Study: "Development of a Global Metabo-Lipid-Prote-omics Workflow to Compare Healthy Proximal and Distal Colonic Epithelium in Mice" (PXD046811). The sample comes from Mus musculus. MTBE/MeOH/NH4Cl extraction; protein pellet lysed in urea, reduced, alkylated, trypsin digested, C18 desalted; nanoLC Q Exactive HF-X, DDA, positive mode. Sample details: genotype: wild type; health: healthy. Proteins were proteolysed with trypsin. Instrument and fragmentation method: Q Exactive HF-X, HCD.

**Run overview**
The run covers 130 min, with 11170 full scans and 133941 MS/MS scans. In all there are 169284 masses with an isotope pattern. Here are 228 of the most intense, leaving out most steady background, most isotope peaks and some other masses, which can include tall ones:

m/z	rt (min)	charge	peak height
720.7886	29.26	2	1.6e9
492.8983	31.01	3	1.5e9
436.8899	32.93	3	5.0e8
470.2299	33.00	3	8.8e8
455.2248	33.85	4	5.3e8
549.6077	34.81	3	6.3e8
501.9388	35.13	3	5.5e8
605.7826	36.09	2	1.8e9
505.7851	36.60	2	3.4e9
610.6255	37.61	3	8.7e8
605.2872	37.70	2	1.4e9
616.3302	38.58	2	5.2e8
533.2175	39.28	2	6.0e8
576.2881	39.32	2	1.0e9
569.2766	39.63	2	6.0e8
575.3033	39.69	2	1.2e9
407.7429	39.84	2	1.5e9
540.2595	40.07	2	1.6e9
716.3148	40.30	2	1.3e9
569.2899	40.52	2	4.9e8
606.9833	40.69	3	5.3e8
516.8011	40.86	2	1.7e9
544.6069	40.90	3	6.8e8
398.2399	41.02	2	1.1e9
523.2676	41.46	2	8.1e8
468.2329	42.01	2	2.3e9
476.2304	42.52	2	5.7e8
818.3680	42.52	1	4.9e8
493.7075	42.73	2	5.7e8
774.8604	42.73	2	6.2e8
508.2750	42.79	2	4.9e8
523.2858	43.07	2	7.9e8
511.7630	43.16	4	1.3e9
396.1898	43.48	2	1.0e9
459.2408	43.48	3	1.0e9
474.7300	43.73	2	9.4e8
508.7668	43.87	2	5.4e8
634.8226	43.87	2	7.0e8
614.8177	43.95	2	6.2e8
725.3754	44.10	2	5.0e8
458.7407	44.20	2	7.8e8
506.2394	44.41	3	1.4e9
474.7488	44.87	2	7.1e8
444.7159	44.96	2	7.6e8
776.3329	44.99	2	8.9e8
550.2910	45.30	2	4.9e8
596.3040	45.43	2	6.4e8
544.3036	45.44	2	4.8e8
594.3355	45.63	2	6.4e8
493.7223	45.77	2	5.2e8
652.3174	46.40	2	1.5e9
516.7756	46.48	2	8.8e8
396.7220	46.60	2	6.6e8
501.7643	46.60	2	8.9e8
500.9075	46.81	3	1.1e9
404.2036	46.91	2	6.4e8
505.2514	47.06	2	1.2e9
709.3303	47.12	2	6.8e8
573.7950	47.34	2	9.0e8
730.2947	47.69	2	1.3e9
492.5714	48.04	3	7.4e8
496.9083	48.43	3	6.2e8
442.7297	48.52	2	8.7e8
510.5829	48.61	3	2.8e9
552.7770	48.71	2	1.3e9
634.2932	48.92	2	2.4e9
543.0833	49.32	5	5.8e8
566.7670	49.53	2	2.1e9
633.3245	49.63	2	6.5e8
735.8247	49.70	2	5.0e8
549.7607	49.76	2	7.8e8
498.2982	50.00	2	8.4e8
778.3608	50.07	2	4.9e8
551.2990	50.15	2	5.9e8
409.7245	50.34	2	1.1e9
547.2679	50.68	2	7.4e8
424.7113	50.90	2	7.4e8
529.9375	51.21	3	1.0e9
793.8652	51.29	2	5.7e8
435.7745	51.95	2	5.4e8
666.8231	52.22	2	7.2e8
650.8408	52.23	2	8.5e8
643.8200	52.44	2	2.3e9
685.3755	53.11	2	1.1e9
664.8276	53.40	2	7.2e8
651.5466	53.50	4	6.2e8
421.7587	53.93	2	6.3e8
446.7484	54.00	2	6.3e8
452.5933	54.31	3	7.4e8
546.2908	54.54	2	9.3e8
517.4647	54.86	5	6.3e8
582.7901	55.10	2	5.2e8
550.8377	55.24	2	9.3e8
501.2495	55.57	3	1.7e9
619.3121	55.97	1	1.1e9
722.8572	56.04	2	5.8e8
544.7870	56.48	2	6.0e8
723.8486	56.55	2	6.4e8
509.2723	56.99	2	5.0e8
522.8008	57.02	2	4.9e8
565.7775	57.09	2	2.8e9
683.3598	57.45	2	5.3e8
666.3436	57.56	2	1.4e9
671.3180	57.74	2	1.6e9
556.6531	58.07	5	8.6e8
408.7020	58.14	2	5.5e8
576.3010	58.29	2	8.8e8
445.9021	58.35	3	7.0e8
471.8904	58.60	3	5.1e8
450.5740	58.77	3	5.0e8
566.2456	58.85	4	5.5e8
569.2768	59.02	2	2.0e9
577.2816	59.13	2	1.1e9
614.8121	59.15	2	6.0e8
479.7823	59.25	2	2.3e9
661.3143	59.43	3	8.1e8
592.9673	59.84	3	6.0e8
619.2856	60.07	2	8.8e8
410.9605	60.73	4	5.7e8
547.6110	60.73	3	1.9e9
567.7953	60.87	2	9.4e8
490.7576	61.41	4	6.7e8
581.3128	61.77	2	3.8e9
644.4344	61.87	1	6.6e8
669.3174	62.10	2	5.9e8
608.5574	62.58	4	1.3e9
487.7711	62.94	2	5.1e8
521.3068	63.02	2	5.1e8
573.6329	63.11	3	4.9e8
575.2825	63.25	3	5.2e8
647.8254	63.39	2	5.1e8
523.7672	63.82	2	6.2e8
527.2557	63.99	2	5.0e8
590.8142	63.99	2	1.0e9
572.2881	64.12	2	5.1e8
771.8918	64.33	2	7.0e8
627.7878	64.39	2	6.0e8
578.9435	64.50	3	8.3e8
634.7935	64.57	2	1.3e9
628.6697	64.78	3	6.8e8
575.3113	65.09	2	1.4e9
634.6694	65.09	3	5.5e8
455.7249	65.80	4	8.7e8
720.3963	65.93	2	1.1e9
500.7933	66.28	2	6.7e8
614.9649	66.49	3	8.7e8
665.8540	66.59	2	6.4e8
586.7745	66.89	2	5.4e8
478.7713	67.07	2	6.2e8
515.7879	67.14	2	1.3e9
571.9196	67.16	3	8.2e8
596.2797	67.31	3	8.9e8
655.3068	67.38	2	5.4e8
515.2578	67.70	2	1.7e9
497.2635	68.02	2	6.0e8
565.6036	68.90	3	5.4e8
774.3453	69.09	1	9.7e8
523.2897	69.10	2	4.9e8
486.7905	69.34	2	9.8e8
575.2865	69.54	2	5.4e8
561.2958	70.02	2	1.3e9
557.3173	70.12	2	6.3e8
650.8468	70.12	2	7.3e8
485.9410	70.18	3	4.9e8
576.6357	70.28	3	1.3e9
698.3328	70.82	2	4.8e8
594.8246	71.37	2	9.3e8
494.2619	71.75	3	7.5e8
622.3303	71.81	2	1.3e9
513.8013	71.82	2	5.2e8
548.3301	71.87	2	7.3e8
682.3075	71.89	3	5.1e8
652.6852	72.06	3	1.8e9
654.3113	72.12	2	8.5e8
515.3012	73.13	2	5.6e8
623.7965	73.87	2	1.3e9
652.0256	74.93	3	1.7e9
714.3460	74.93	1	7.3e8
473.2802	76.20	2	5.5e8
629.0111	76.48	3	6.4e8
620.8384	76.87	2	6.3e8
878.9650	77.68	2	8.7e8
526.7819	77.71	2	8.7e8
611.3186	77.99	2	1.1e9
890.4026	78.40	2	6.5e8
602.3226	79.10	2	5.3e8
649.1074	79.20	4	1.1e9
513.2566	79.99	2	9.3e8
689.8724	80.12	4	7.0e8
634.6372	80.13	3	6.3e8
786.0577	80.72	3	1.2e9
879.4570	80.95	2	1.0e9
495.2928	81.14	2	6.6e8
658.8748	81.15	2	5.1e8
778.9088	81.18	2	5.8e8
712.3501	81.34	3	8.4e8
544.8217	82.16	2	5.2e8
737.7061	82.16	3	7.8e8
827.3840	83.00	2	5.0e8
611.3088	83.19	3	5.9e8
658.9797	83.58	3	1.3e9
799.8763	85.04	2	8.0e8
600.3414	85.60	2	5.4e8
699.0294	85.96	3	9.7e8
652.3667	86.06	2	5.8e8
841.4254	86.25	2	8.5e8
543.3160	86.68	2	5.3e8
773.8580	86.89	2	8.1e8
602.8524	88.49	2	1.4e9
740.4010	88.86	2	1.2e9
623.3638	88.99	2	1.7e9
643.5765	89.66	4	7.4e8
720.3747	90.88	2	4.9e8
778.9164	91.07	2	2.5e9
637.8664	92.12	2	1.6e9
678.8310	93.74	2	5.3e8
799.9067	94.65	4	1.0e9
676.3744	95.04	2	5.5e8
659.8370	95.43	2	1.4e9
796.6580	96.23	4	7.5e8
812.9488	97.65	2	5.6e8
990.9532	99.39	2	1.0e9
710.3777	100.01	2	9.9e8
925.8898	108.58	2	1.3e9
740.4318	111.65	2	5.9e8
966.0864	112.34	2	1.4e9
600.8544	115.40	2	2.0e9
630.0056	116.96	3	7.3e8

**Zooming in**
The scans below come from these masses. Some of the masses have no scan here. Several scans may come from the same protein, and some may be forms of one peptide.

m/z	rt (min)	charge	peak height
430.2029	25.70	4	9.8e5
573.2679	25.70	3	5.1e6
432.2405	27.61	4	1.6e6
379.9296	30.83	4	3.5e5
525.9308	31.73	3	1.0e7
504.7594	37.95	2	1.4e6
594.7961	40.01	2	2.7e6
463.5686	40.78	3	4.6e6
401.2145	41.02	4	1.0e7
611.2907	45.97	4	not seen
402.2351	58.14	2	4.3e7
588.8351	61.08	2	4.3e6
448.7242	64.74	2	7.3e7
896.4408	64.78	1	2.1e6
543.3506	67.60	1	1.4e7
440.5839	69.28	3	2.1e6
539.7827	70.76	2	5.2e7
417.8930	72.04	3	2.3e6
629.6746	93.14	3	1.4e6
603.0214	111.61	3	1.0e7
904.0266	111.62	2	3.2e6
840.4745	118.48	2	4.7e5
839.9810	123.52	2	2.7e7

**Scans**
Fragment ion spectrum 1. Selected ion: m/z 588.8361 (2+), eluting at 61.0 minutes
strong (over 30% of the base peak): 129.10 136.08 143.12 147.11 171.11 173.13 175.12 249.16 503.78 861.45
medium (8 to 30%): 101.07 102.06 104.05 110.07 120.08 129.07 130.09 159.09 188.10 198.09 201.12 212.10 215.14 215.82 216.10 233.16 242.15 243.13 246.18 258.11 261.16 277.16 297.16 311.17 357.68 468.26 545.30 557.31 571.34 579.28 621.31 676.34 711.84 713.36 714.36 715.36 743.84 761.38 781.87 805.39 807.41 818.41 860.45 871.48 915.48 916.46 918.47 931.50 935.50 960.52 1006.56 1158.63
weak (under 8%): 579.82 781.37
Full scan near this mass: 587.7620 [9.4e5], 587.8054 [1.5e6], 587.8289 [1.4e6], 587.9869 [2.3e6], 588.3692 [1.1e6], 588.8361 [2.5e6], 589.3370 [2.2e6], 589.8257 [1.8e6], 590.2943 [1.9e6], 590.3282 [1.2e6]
Suggested sequence: GIAGEKFDIVK (confidence 0.99)
Protein: Arfaptin-2 (Arfip2, Q8K221)
Explained peaks:
102.06 → Imm-E
120.08 → Imm-F
129.10 → y1-H2O
130.09 → y1-NH3
143.12 → a2
147.11 → y1
171.11 → b2
242.15 → b3
246.18 → y2
258.11 → internal AGE
468.26 → y8++
503.78 → y9++
818.41 → b8
1006.56 → y9

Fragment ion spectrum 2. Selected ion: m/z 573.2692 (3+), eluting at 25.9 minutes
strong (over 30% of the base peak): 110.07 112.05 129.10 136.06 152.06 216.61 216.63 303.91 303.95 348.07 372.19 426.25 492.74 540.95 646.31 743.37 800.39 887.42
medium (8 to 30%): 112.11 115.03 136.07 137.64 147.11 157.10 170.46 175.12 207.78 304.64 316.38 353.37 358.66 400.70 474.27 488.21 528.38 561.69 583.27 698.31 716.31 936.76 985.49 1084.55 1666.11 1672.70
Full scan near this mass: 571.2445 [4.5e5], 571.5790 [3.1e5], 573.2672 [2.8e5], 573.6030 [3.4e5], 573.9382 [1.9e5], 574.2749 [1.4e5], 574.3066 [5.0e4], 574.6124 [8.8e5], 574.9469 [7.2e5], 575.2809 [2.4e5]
Suggested sequence: HPSHSTSPSGPGDEVAR (confidence 0.90)
Protein: Arfaptin-2 (Arfip2, Q8K221)
Explained peaks:
110.07 → Imm-H
175.12 → y1
358.66 → b7-H2O++
372.19 → y7++
400.70 → y8++
474.27 → y4
488.21 → b10++
492.74 → y10++
646.31 → y6
716.31 → b7-H2O
743.37 → y7
800.39 → y8
887.42 → y9

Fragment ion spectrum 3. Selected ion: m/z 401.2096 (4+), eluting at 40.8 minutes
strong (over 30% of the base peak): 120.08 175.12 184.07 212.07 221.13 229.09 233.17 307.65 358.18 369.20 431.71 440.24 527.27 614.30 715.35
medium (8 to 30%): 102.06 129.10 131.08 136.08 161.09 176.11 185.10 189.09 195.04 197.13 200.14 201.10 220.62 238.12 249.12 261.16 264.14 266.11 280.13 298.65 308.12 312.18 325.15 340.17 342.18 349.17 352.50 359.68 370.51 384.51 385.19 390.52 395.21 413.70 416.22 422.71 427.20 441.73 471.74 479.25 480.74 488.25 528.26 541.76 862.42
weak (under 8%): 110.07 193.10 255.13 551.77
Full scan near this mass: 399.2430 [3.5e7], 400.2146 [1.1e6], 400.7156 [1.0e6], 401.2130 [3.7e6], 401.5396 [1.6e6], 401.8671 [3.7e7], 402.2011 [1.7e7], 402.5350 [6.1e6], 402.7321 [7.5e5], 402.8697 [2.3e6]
Suggested sequence: GRLESAQATFQTHR (confidence 0.60)
Protein: Arfaptin-2 (Arfip2, Q8K221), if the peptide is right
Explained peaks:
102.06 → Imm-E
110.07 → Imm-H
120.08 → Imm-F
175.12 → y1
312.18 → y2
395.21 → y6++
Probably mixed in: NNLFTSSAGHR, 3+, precursor 401.87. Ions: b2 229.09, b3 342.18, y3 369.20, y4 440.24, y5 527.27, y6 614.30, y7 715.35, y8 862.42

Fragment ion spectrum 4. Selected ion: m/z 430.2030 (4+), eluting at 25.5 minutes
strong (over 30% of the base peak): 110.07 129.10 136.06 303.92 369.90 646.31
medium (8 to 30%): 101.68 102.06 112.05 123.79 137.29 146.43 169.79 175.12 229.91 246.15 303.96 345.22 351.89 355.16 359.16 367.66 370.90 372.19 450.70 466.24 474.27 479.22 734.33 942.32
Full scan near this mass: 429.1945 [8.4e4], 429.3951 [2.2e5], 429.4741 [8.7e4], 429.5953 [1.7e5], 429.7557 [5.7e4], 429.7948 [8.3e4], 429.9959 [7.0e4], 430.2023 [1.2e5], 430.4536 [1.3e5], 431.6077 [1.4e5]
The same neutral mass as scan 2, at another charge and at about the same time. Recurring here: that scan's y1, y4, y6 and y7++.
Suggested sequence: HPSHSTSPSGPGDEVAR (confidence 0.90)
Protein: Arfaptin-2 (Arfip2, Q8K221)
Explained peaks:
102.06 → Imm-E
110.07 → Imm-H
175.12 → y1
246.15 → y2
345.22 → y3
367.66 → b7++
372.19 → y7++
450.70 → b9-H2O++
474.27 → y4
479.22 → b10-H2O++
646.31 → y6
734.33 → b7

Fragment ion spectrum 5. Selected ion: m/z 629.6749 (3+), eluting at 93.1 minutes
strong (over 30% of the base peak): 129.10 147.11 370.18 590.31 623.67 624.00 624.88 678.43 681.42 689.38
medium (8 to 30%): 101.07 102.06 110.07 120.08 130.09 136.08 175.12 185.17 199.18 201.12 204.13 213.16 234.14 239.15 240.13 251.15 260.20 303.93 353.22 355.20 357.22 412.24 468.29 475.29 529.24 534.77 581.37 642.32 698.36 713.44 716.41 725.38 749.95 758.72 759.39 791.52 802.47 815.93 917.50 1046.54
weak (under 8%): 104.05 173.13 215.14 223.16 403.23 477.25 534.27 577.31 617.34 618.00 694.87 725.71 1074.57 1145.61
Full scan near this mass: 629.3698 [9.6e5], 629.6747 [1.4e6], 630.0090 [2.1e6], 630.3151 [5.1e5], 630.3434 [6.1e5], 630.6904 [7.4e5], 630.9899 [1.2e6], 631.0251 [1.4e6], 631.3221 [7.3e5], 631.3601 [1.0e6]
Suggested sequence: QKLEDKVEDLVDQLSK (confidence 0.99)
Protein: Thyroid hormone receptor interactor 11 (Trip11, B2RY51)
Explained peaks:
101.07 → a1
102.06 → Imm-E
120.08 → b2-H2O++
129.10 → y1-H2O
130.09 → y1-NH3
147.11 → y1
173.13 → internal LS-CO
185.17 → internal LV-CO
201.12 → internal LS
213.16 → internal LV
234.14 → y2
239.15 → b2-H2O
240.13 → b2-NH3
353.22 → b3-NH3
412.24 → b7-H2O++
475.29 → y4
477.25 → b8-NH3++
534.27 → b9-H2O++
534.77 → b9-NH3++
590.31 → y5
623.67 → p-H2O+++
624.00 → p-NH3+++
689.38 → y6
694.87 → y12++
698.36 → b12-NH3++
725.38 → b6-NH3
759.39 → y13++
802.47 → y7
815.93 → y14++
917.50 → y8
1046.54 → y9
1145.61 → y10

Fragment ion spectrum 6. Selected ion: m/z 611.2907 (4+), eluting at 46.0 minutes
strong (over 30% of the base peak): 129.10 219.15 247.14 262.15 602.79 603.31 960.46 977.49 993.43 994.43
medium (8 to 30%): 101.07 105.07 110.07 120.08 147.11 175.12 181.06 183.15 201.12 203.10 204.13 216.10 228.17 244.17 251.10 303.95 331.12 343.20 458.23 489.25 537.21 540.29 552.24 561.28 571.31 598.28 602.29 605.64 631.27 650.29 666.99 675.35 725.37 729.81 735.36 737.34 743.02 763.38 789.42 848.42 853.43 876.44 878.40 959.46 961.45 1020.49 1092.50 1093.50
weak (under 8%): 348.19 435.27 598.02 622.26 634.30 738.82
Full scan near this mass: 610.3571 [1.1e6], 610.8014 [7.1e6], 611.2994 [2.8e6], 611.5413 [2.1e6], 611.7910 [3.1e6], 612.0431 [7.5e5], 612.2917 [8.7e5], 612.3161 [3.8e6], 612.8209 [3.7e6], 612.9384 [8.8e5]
Suggested sequence: SQDLDDHQHELSALQNAHQQK (confidence 0.90)
Protein: Thyroid hormone receptor interactor 11 (Trip11, B2RY51)
Explained peaks:
101.07 → Imm-Q
110.07 → Imm-H
129.10 → y1-H2O
147.11 → y1
216.10 → b2
331.12 → b3
540.29 → y4
666.99 → y17+++
675.35 → y12-NH3++
725.37 → y6
729.81 → b13-H2O++
738.82 → b13++
743.02 → y19+++
853.43 → y7
876.44 → y15-NH3++
Probably mixed in: KVDDIIC(cam)DSR, 2+, precursor 610.80. Ions: y1 175.12, b2 228.17, y2 262.15, b3 343.20, b4 458.23, y4 537.21, b5 571.31, y5 650.29, y6 763.38, y7 878.40, b8 959.46, y8 993.43, y9 1092.50

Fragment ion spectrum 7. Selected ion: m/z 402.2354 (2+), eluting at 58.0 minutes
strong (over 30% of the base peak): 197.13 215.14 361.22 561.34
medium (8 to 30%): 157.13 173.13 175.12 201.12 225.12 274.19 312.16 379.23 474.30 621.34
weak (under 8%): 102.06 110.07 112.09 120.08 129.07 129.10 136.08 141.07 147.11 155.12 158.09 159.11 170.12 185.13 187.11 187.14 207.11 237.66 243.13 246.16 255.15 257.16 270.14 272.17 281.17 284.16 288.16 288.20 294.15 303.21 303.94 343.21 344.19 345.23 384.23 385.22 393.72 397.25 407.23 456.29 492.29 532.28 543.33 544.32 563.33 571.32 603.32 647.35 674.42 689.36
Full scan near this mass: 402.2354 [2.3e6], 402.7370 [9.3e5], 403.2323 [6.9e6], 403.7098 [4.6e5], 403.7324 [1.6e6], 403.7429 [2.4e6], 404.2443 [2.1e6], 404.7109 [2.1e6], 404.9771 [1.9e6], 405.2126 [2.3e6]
Suggested sequence: ELSLSVR (confidence 0.95)
Protein: Sulfide:quinone oxidoreductase, mitochondrial (Sqor, Q9R112)
Explained peaks:
102.06 → a1
112.09 → Imm-R-NH3
158.09 → y1-NH3
159.11 → internal SV-CO
173.13 → internal LS-CO
175.12 → y1
187.11 → internal SV
201.12 → internal LS
215.14 → a2
225.12 → b2-H2O
237.66 → y4++
243.13 → b2
257.16 → y2-NH3
270.14 → internal SLS-H2O
272.17 → y5-H2O++
274.19 → y2
281.17 → y5++
288.16 → internal SLS
312.16 → b3-H2O
343.21 → y3-H2O
344.19 → y3-NH3
361.22 → y3
456.29 → y4-H2O
474.30 → y4
543.33 → y5-H2O
561.34 → y5
674.42 → y6

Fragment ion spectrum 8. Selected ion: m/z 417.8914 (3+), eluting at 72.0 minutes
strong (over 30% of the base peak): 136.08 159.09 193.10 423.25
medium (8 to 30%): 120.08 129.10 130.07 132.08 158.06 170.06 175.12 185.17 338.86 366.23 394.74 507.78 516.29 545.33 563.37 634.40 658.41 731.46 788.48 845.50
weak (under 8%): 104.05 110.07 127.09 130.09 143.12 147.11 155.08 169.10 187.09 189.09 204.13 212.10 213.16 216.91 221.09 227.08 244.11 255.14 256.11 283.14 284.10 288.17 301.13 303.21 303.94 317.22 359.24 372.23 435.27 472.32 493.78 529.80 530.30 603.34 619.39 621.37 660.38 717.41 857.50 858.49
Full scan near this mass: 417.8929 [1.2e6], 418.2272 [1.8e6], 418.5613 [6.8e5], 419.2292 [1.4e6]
Suggested sequence: GYWGGPAFLRK (confidence 0.99)
Protein: Sulfide:quinone oxidoreductase, mitochondrial (Sqor, Q9R112)
Explained peaks:
120.08 → Imm-F
127.09 → internal GP-CO
129.10 → y1-H2O
130.09 → y1-NH3
136.08 → Imm-Y
147.11 → y1
155.08 → internal GP
159.09 → Imm-W
169.10 → internal PA
193.10 → a2
212.10 → internal GGP
221.09 → b2
244.11 → internal WG
283.14 → internal GGPA
301.13 → internal WGG
303.21 → y2
366.23 → y6++
394.74 → y7++
423.25 → y8++
507.78 → y9-NH3++
516.29 → y9++
563.37 → y4
634.40 → y5
731.46 → y6
788.48 → y7
845.50 → y8

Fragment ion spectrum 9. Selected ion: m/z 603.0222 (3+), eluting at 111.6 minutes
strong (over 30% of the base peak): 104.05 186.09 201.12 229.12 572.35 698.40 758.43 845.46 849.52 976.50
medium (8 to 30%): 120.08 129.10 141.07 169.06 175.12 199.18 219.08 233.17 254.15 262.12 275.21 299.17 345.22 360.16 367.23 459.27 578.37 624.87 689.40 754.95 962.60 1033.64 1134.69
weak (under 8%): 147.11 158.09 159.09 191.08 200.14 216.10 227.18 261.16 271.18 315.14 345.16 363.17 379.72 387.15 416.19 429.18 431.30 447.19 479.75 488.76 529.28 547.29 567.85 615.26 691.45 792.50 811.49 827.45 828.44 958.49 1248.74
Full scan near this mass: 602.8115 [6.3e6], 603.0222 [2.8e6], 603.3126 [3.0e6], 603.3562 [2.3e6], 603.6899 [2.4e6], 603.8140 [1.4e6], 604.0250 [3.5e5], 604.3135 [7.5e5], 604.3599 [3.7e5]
Suggested sequence: ANIIFNTALGTIFGVKK (confidence 0.99)
Protein: Sulfide:quinone oxidoreductase, mitochondrial (Sqor, Q9R112)
Explained peaks:
120.08 → Imm-F
129.10 → y1-H2O
147.11 → y1
158.09 → a2
169.06 → b2-NH3
186.09 → b2
199.18 → internal II-CO
216.10 → internal NT
227.18 → internal II
233.17 → internal IF-CO
261.16 → internal IF
262.12 → internal FN
271.18 → a3
275.21 → y2
299.17 → b3
345.16 → internal FNT-H2O
363.17 → internal FNT
431.30 → y4
567.85 → y11++
578.37 → y5
624.87 → y12++
689.40 → y13-H2O++
691.45 → y6
698.40 → y13++
754.95 → y14++
792.50 → y7
811.49 → y15++
849.52 → y8
962.60 → y9
1033.64 → y10
1134.69 → y11
1248.74 → y12
Probably mixed in: DLMSWINGIR, 2+, precursor 602.81. Ions: y1 175.12, b2 229.12, y3 345.22, b3 360.16, b4 447.19, y4 459.27, y5 572.35, y6 758.43, y7 845.46, y8 976.50

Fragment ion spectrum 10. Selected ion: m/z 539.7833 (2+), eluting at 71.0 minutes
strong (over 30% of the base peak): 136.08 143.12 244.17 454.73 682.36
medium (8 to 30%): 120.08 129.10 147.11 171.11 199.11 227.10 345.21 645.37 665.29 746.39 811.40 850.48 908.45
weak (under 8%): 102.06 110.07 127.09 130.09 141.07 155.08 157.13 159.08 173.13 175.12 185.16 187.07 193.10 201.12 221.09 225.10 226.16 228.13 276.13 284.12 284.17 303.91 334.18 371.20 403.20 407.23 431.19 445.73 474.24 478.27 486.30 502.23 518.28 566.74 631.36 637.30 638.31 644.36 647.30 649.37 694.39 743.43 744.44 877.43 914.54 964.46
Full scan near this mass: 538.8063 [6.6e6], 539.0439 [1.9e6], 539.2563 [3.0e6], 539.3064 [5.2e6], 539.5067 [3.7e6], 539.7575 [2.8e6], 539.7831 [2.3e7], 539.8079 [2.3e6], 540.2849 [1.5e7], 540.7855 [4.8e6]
Suggested sequence: GLPEGFAYPK (confidence 0.99)
Protein: Sulfide:quinone oxidoreductase, mitochondrial (Sqor, Q9R112)
Explained peaks:
102.06 → Imm-E
120.08 → Imm-F
129.10 → y1-H2O
130.09 → y1-NH3
136.08 → Imm-Y
143.12 → a2
147.11 → y1
171.11 → b2
199.11 → internal PE-CO
226.16 → y2-H2O
227.10 → internal PE
244.17 → y2
284.12 → internal PEG
407.23 → y3
431.19 → internal PEGF
445.73 → y8-H2O++
454.73 → y8++
478.27 → y4
502.23 → internal PEGFA
665.29 → internal PEGFAY
682.36 → y6
811.40 → y7
908.45 → y8
Probably mixed in: GESKKDDEENYLDLFSHK, 4+, precursor 539.26. Ions: b2 187.07, y2 284.17, y3 371.20, y4 518.28, y5 631.36, y6 746.39

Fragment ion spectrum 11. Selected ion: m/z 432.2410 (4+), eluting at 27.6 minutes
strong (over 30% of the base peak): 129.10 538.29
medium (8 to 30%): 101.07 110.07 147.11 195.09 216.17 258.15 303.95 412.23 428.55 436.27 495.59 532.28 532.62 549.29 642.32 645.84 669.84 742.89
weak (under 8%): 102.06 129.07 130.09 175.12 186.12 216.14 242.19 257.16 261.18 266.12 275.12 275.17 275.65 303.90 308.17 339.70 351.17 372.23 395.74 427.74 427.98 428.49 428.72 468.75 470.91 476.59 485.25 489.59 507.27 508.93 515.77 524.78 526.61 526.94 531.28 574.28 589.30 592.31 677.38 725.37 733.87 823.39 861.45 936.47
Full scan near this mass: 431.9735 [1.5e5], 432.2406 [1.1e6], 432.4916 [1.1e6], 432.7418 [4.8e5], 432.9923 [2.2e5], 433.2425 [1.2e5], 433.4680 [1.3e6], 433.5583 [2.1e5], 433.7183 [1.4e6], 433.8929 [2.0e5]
Suggested sequence: IKGHLEEEIKHHQK (confidence 0.99)
Protein: Thyroid hormone receptor interactor 11 (Trip11, B2RY51)
Explained peaks:
101.07 → Imm-Q
102.06 → Imm-E
110.07 → Imm-H
129.10 → y1-H2O
130.09 → y1-NH3
147.11 → y1
186.12 → internal KG
195.09 → internal GH
242.19 → b2
257.16 → y2-H2O
258.15 → y2-NH3
266.12 → internal HQ
275.17 → y2
308.17 → internal GHL
339.70 → b6++
395.74 → y6++
412.23 → y3
427.74 → p-H2O++++
427.98 → p-NH3++++
436.27 → b4
468.75 → b8++
476.59 → y11+++
495.59 → y12+++
515.77 → y8-H2O++
524.78 → y8++
531.28 → y4-H2O
538.29 → y13+++
549.29 → y4
589.30 → y9++
645.84 → y10++
677.38 → y5
733.87 → y12-H2O++
742.89 → y12++
936.47 → b8

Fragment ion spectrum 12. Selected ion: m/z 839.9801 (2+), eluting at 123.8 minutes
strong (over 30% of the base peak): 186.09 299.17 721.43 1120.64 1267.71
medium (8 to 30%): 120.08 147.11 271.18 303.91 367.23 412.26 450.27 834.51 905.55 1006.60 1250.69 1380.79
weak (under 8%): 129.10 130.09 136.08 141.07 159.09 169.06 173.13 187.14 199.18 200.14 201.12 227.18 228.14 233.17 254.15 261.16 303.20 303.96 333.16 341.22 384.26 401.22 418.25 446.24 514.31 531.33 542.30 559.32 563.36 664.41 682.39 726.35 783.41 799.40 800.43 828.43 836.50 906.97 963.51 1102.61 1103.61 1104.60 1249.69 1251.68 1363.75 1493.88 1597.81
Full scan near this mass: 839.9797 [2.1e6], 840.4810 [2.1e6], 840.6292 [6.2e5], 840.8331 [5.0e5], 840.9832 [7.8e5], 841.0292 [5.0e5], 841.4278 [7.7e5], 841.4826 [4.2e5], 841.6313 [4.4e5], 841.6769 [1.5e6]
Relative to scan 9, the neutral mass is about 128.10 Da lighter. Recurring here: scan 9's b2, b3 and y1. Moved by the same mass: that scan's y4 to 303.20 (y3 here), y5 to 450.27 (y4 here), y6 to 563.36 (y5 here), y7 to 664.41 (y6 here), y8 to 721.43 (y7 here).
Suggested sequence: ANIIFNTALGTIFGVK (confidence 0.99)
Protein: Sulfide:quinone oxidoreductase, mitochondrial (Sqor, Q9R112)
Explained peaks:
120.08 → Imm-F
129.10 → y1-H2O
130.09 → y1-NH3
147.11 → y1
169.06 → b2-NH3
186.09 → b2
199.18 → internal II-CO
200.14 → internal NI-CO
227.18 → internal II
228.14 → internal NI
233.17 → internal IF-CO
261.16 → internal IF
271.18 → a3
299.17 → b3
303.20 → y3
341.22 → internal NII
384.26 → a4
412.26 → b4
450.27 → y4
531.33 → a5
542.30 → b5-NH3
559.32 → b5
563.36 → y5
664.41 → y6
682.39 → y13-NH3++
721.43 → y7
828.43 → b8-NH3
834.51 → y8
905.55 → y9
1006.60 → y10
1103.61 → y11-NH3
1120.64 → y11
1249.69 → y12-H2O
1250.69 → y12-NH3
1267.71 → y12
1363.75 → y13-NH3
1380.79 → y13
1493.88 → y14

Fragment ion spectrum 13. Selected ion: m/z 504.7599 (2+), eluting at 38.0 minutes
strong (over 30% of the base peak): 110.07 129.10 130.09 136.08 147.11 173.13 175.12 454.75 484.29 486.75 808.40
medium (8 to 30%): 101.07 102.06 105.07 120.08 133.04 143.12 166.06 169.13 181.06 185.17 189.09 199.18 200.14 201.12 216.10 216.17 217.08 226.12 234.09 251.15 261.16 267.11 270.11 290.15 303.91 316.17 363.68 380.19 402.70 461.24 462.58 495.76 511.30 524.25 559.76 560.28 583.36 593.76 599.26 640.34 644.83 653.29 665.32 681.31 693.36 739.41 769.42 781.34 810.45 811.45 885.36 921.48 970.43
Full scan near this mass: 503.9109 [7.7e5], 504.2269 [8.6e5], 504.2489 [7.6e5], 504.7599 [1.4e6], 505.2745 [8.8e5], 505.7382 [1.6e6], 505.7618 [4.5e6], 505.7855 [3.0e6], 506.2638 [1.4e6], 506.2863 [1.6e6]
Suggested sequence: TVTFQQER (confidence 0.85)
Protein: Thyroid hormone receptor interactor 11 (Trip11, B2RY51)
Explained peaks:
101.07 → Imm-Q
102.06 → Imm-E
120.08 → Imm-F
173.13 → a2
175.12 → y1
201.12 → b2
495.76 → p-H2O++
560.28 → y4
808.40 → y6

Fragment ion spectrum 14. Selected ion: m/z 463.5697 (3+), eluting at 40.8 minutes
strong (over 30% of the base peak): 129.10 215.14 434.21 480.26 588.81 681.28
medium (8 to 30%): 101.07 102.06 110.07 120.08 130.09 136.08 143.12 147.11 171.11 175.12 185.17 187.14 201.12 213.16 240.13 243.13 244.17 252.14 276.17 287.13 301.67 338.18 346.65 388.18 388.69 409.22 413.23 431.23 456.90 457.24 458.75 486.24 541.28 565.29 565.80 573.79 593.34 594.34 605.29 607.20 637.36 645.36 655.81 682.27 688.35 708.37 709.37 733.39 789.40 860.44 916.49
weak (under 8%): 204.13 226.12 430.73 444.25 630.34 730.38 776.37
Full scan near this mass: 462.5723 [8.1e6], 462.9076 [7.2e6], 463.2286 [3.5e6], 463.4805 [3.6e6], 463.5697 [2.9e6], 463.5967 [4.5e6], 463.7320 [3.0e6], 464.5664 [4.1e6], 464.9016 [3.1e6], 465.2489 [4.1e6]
Suggested sequence: LESAQATFQTHR (confidence 0.99)
Protein: Arfaptin-2 (Arfip2, Q8K221)
Explained peaks:
101.07 → Imm-Q
102.06 → Imm-E
110.07 → Imm-H
120.08 → Imm-F
175.12 → y1
215.14 → a2
243.13 → b2
287.13 → internal SAQ
413.23 → y3
486.24 → y8-NH3++
541.28 → y4
573.79 → y10++
688.35 → y5
789.40 → y6
860.44 → y7
Probably mixed in: EKYEKDIAAYR, 3+, precursor 462.57. Ions: y2 338.18, y3 409.22, y4 480.26, y5 593.34, y6 708.37

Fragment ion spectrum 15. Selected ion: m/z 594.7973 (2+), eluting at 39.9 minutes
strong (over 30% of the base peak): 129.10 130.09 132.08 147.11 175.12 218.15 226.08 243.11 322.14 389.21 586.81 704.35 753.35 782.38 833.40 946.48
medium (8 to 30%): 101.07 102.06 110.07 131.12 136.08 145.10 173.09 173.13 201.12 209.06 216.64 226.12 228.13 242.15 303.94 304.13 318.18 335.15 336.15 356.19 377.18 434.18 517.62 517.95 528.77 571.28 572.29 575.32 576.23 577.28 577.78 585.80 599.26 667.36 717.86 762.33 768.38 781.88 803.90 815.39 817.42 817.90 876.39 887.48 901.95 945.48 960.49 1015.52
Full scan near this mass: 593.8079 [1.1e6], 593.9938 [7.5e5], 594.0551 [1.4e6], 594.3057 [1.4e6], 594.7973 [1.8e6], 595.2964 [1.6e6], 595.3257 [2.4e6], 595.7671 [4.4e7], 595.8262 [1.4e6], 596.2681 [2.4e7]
Suggested sequence: NQLEESVAGNK (confidence 0.99)
Protein: Thyroid hormone receptor interactor 11 (Trip11, B2RY51)
Explained peaks:
101.07 → Imm-Q
102.06 → Imm-E
129.10 → y1-H2O
130.09 → y1-NH3
147.11 → y1
226.08 → b2-NH3
228.13 → internal VAG
243.11 → b2
318.18 → y3
356.19 → b3
389.21 → y4
528.77 → y10-H2O++
575.32 → y6
704.35 → y7
815.39 → y8-H2O
833.40 → y8
946.48 → y9

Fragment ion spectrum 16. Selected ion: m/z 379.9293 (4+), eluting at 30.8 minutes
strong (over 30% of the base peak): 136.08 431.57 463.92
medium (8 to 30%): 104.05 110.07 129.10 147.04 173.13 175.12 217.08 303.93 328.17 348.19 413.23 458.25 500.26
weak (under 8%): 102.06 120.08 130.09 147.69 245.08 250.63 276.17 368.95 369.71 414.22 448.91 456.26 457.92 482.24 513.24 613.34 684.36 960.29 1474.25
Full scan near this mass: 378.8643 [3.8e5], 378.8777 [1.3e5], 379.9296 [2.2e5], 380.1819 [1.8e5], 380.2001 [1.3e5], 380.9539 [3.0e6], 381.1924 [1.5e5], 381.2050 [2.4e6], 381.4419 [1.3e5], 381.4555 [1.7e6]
Suggested sequence: YQHEQMSISHTR (confidence 0.90)
Protein: Thyroid hormone receptor interactor 11 (Trip11, B2RY51)
Explained peaks:
102.06 → Imm-E
104.05 → Imm-M
110.07 → Imm-H
136.08 → Imm-Y
175.12 → y1
250.63 → y4++
276.17 → y2
413.23 → y3
482.24 → y4-H2O
500.26 → y4
613.34 → y5

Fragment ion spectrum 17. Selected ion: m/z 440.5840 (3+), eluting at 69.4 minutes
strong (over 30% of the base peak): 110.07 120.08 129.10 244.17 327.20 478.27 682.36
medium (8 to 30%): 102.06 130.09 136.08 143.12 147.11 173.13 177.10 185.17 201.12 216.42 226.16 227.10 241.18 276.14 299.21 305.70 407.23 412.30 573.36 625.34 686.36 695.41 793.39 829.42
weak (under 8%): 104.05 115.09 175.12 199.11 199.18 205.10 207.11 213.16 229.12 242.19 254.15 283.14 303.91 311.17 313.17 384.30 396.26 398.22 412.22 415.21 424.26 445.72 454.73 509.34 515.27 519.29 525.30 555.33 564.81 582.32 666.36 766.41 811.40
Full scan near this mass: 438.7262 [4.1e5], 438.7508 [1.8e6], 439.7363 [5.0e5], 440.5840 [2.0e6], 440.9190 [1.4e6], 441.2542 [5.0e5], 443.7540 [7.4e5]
Compared with scan 10, the neutral mass is about 241.18 Da heavier. The peaks in common include that scan's y1, y2, y3, y4, y6, y7 and y8++. Moved by the same mass: scan 10's b2 to 412.30 (b4 here).
Suggested sequence: IKGLPEGFAYPK (confidence 0.99)
Protein: Sulfide:quinone oxidoreductase, mitochondrial (Sqor, Q9R112)
Explained peaks:
102.06 → Imm-E
120.08 → Imm-F
129.10 → y1-H2O
130.09 → y1-NH3
136.08 → Imm-Y
147.11 → y1
177.10 → internal GF-CO
199.11 → internal PE-CO
205.10 → internal GF
226.16 → y2-H2O
227.10 → internal PE
242.19 → b2
244.17 → y2
276.14 → internal GFA
299.21 → b3
313.17 → y5++
384.30 → a4
396.26 → internal KGLP
407.23 → y3
412.30 → b4
445.72 → y8-H2O++
454.73 → y8++
478.27 → y4
509.34 → b5
625.34 → y5
682.36 → y6
695.41 → b7
793.39 → y7-H2O
811.40 → y7

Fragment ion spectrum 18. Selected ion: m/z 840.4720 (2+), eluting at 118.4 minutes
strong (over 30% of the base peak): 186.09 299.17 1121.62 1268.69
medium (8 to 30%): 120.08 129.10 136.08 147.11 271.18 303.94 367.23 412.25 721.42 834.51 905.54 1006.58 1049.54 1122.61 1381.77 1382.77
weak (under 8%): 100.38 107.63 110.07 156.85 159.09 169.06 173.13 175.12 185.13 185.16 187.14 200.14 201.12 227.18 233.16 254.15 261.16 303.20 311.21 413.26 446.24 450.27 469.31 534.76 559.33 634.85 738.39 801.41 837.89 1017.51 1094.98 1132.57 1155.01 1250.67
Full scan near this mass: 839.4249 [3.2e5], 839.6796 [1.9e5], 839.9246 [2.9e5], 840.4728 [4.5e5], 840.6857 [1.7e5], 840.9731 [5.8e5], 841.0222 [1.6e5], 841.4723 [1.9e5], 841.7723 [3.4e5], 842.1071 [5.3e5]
Compared with scan 12, this peptide measures about 0.98 Da heavier. The peaks in common include scan 12's b5, y1, y3, y4, y7, y8, y9 and y10. Moved by the same mass: that scan's y11 to 1121.62, y12 to 1268.69, y13 to 1381.77.
Suggested sequence: ANIIFN(deam)TALGTIFGVK (confidence 0.99)
Protein: Sulfide:quinone oxidoreductase, mitochondrial (Sqor, Q9R112)
Explained peaks:
120.08 → Imm-F
129.10 → y1-H2O
147.11 → y1
169.06 → b2-NH3
185.13 → internal AL
186.09 → b2
227.18 → internal II
233.16 → internal IF-CO
261.16 → internal IF
271.18 → a3
299.17 → b3
303.20 → y3
412.25 → b4
450.27 → y4
559.33 → b5
634.85 → y12++
721.42 → y7
834.51 → y8
905.54 → y9
1006.58 → y10
1121.62 → y11
1250.67 → y12-H2O
1268.69 → y12
1381.77 → y13
1382.77 → y13 M+1

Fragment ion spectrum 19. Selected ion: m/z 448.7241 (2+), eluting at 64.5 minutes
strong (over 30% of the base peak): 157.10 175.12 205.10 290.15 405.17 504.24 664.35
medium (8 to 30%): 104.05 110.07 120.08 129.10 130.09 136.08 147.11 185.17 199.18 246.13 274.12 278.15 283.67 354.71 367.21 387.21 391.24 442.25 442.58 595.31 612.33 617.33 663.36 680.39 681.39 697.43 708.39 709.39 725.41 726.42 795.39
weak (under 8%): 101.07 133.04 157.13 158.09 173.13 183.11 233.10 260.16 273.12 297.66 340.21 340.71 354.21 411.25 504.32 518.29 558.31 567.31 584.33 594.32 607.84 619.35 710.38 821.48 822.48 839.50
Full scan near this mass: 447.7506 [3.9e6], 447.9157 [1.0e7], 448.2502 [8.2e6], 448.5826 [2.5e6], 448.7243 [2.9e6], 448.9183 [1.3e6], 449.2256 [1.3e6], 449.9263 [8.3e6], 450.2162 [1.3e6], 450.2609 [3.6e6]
Suggested sequence: TMC(cam)LIMK (confidence 0.99)
Protein: Sulfide:quinone oxidoreductase, mitochondrial (Sqor, Q9R112)
Explained peaks:
104.05 → Imm-M
129.10 → y1-H2O
130.09 → y1-NH3
133.04 → Imm-C(cam)
147.11 → y1
205.10 → a2
233.10 → b2
278.15 → y2
391.24 → y3
504.32 → y4
664.35 → y5
795.39 → y6
Probably mixed in: QVRPMLLVDDR, 3+, precursor 447.92. Ions: y1 175.12, y2 290.15, y3 405.17, y4 504.24, b5 612.33, y5 617.33, b6 725.41

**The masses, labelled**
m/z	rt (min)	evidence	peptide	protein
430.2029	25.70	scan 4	HPSHSTSPSGPGDEVAR	Arfip2
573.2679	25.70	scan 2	HPSHSTSPSGPGDEVAR	Arfip2
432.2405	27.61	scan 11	IKGHLEEEIKHHQK	Trip11
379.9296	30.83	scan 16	YQHEQMSISHTR	Trip11
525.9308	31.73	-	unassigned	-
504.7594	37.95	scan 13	TVTFQQER	Trip11
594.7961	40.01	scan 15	NQLEESVAGNK	Trip11
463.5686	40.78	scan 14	LESAQATFQTHR	Arfip2
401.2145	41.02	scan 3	GRLESAQATFQTHR (uncertain)	Arfip2, if the peptide is right
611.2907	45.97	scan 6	SQDLDDHQHELSALQNAHQQK	Trip11
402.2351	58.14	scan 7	ELSLSVR	Sqor
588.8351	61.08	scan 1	GIAGEKFDIVK	Arfip2
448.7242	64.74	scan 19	TMC(cam)LIMK	Sqor
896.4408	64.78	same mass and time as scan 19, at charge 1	TMC(cam)LIMK	Sqor
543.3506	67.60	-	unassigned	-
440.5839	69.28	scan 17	IKGLPEGFAYPK	Sqor
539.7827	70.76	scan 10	GLPEGFAYPK	Sqor
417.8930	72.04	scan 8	GYWGGPAFLRK	Sqor
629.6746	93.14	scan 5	QKLEDKVEDLVDQLSK	Trip11
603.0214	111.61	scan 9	ANIIFNTALGTIFGVKK	Sqor
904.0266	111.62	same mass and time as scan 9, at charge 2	ANIIFNTALGTIFGVKK	Sqor
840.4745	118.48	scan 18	ANIIFN(deam)TALGTIFGVK	Sqor
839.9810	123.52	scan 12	ANIIFNTALGTIFGVK	Sqor

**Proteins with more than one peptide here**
- Scans 1, 2, 4 and 14: 3 peptides of Arfaptin-2 (Arfip2, Q8K221). These scans cover residues 70-97 and 258-269 of its 341 residues. Scan 3 may belong here too.
- Scans 5, 6, 11, 13, 15 and 16: 6 peptides of Thyroid hormone receptor interactor 11 (Trip11, B2RY51). These scans cover residues 226-246, 579-594, 691-701, 901-914, 942-953 and 1536-1543 of its 1976 residues.
- Scans 7, 8, 9, 10, 12, 17, 18 and 19: 7 peptides of Sulfide:quinone oxidoreductase, mitochondrial (Sqor, Q9R112). These scans cover residues 95-101, 154-165, 225-241, 359-365 and 433-443 of its 450 residues.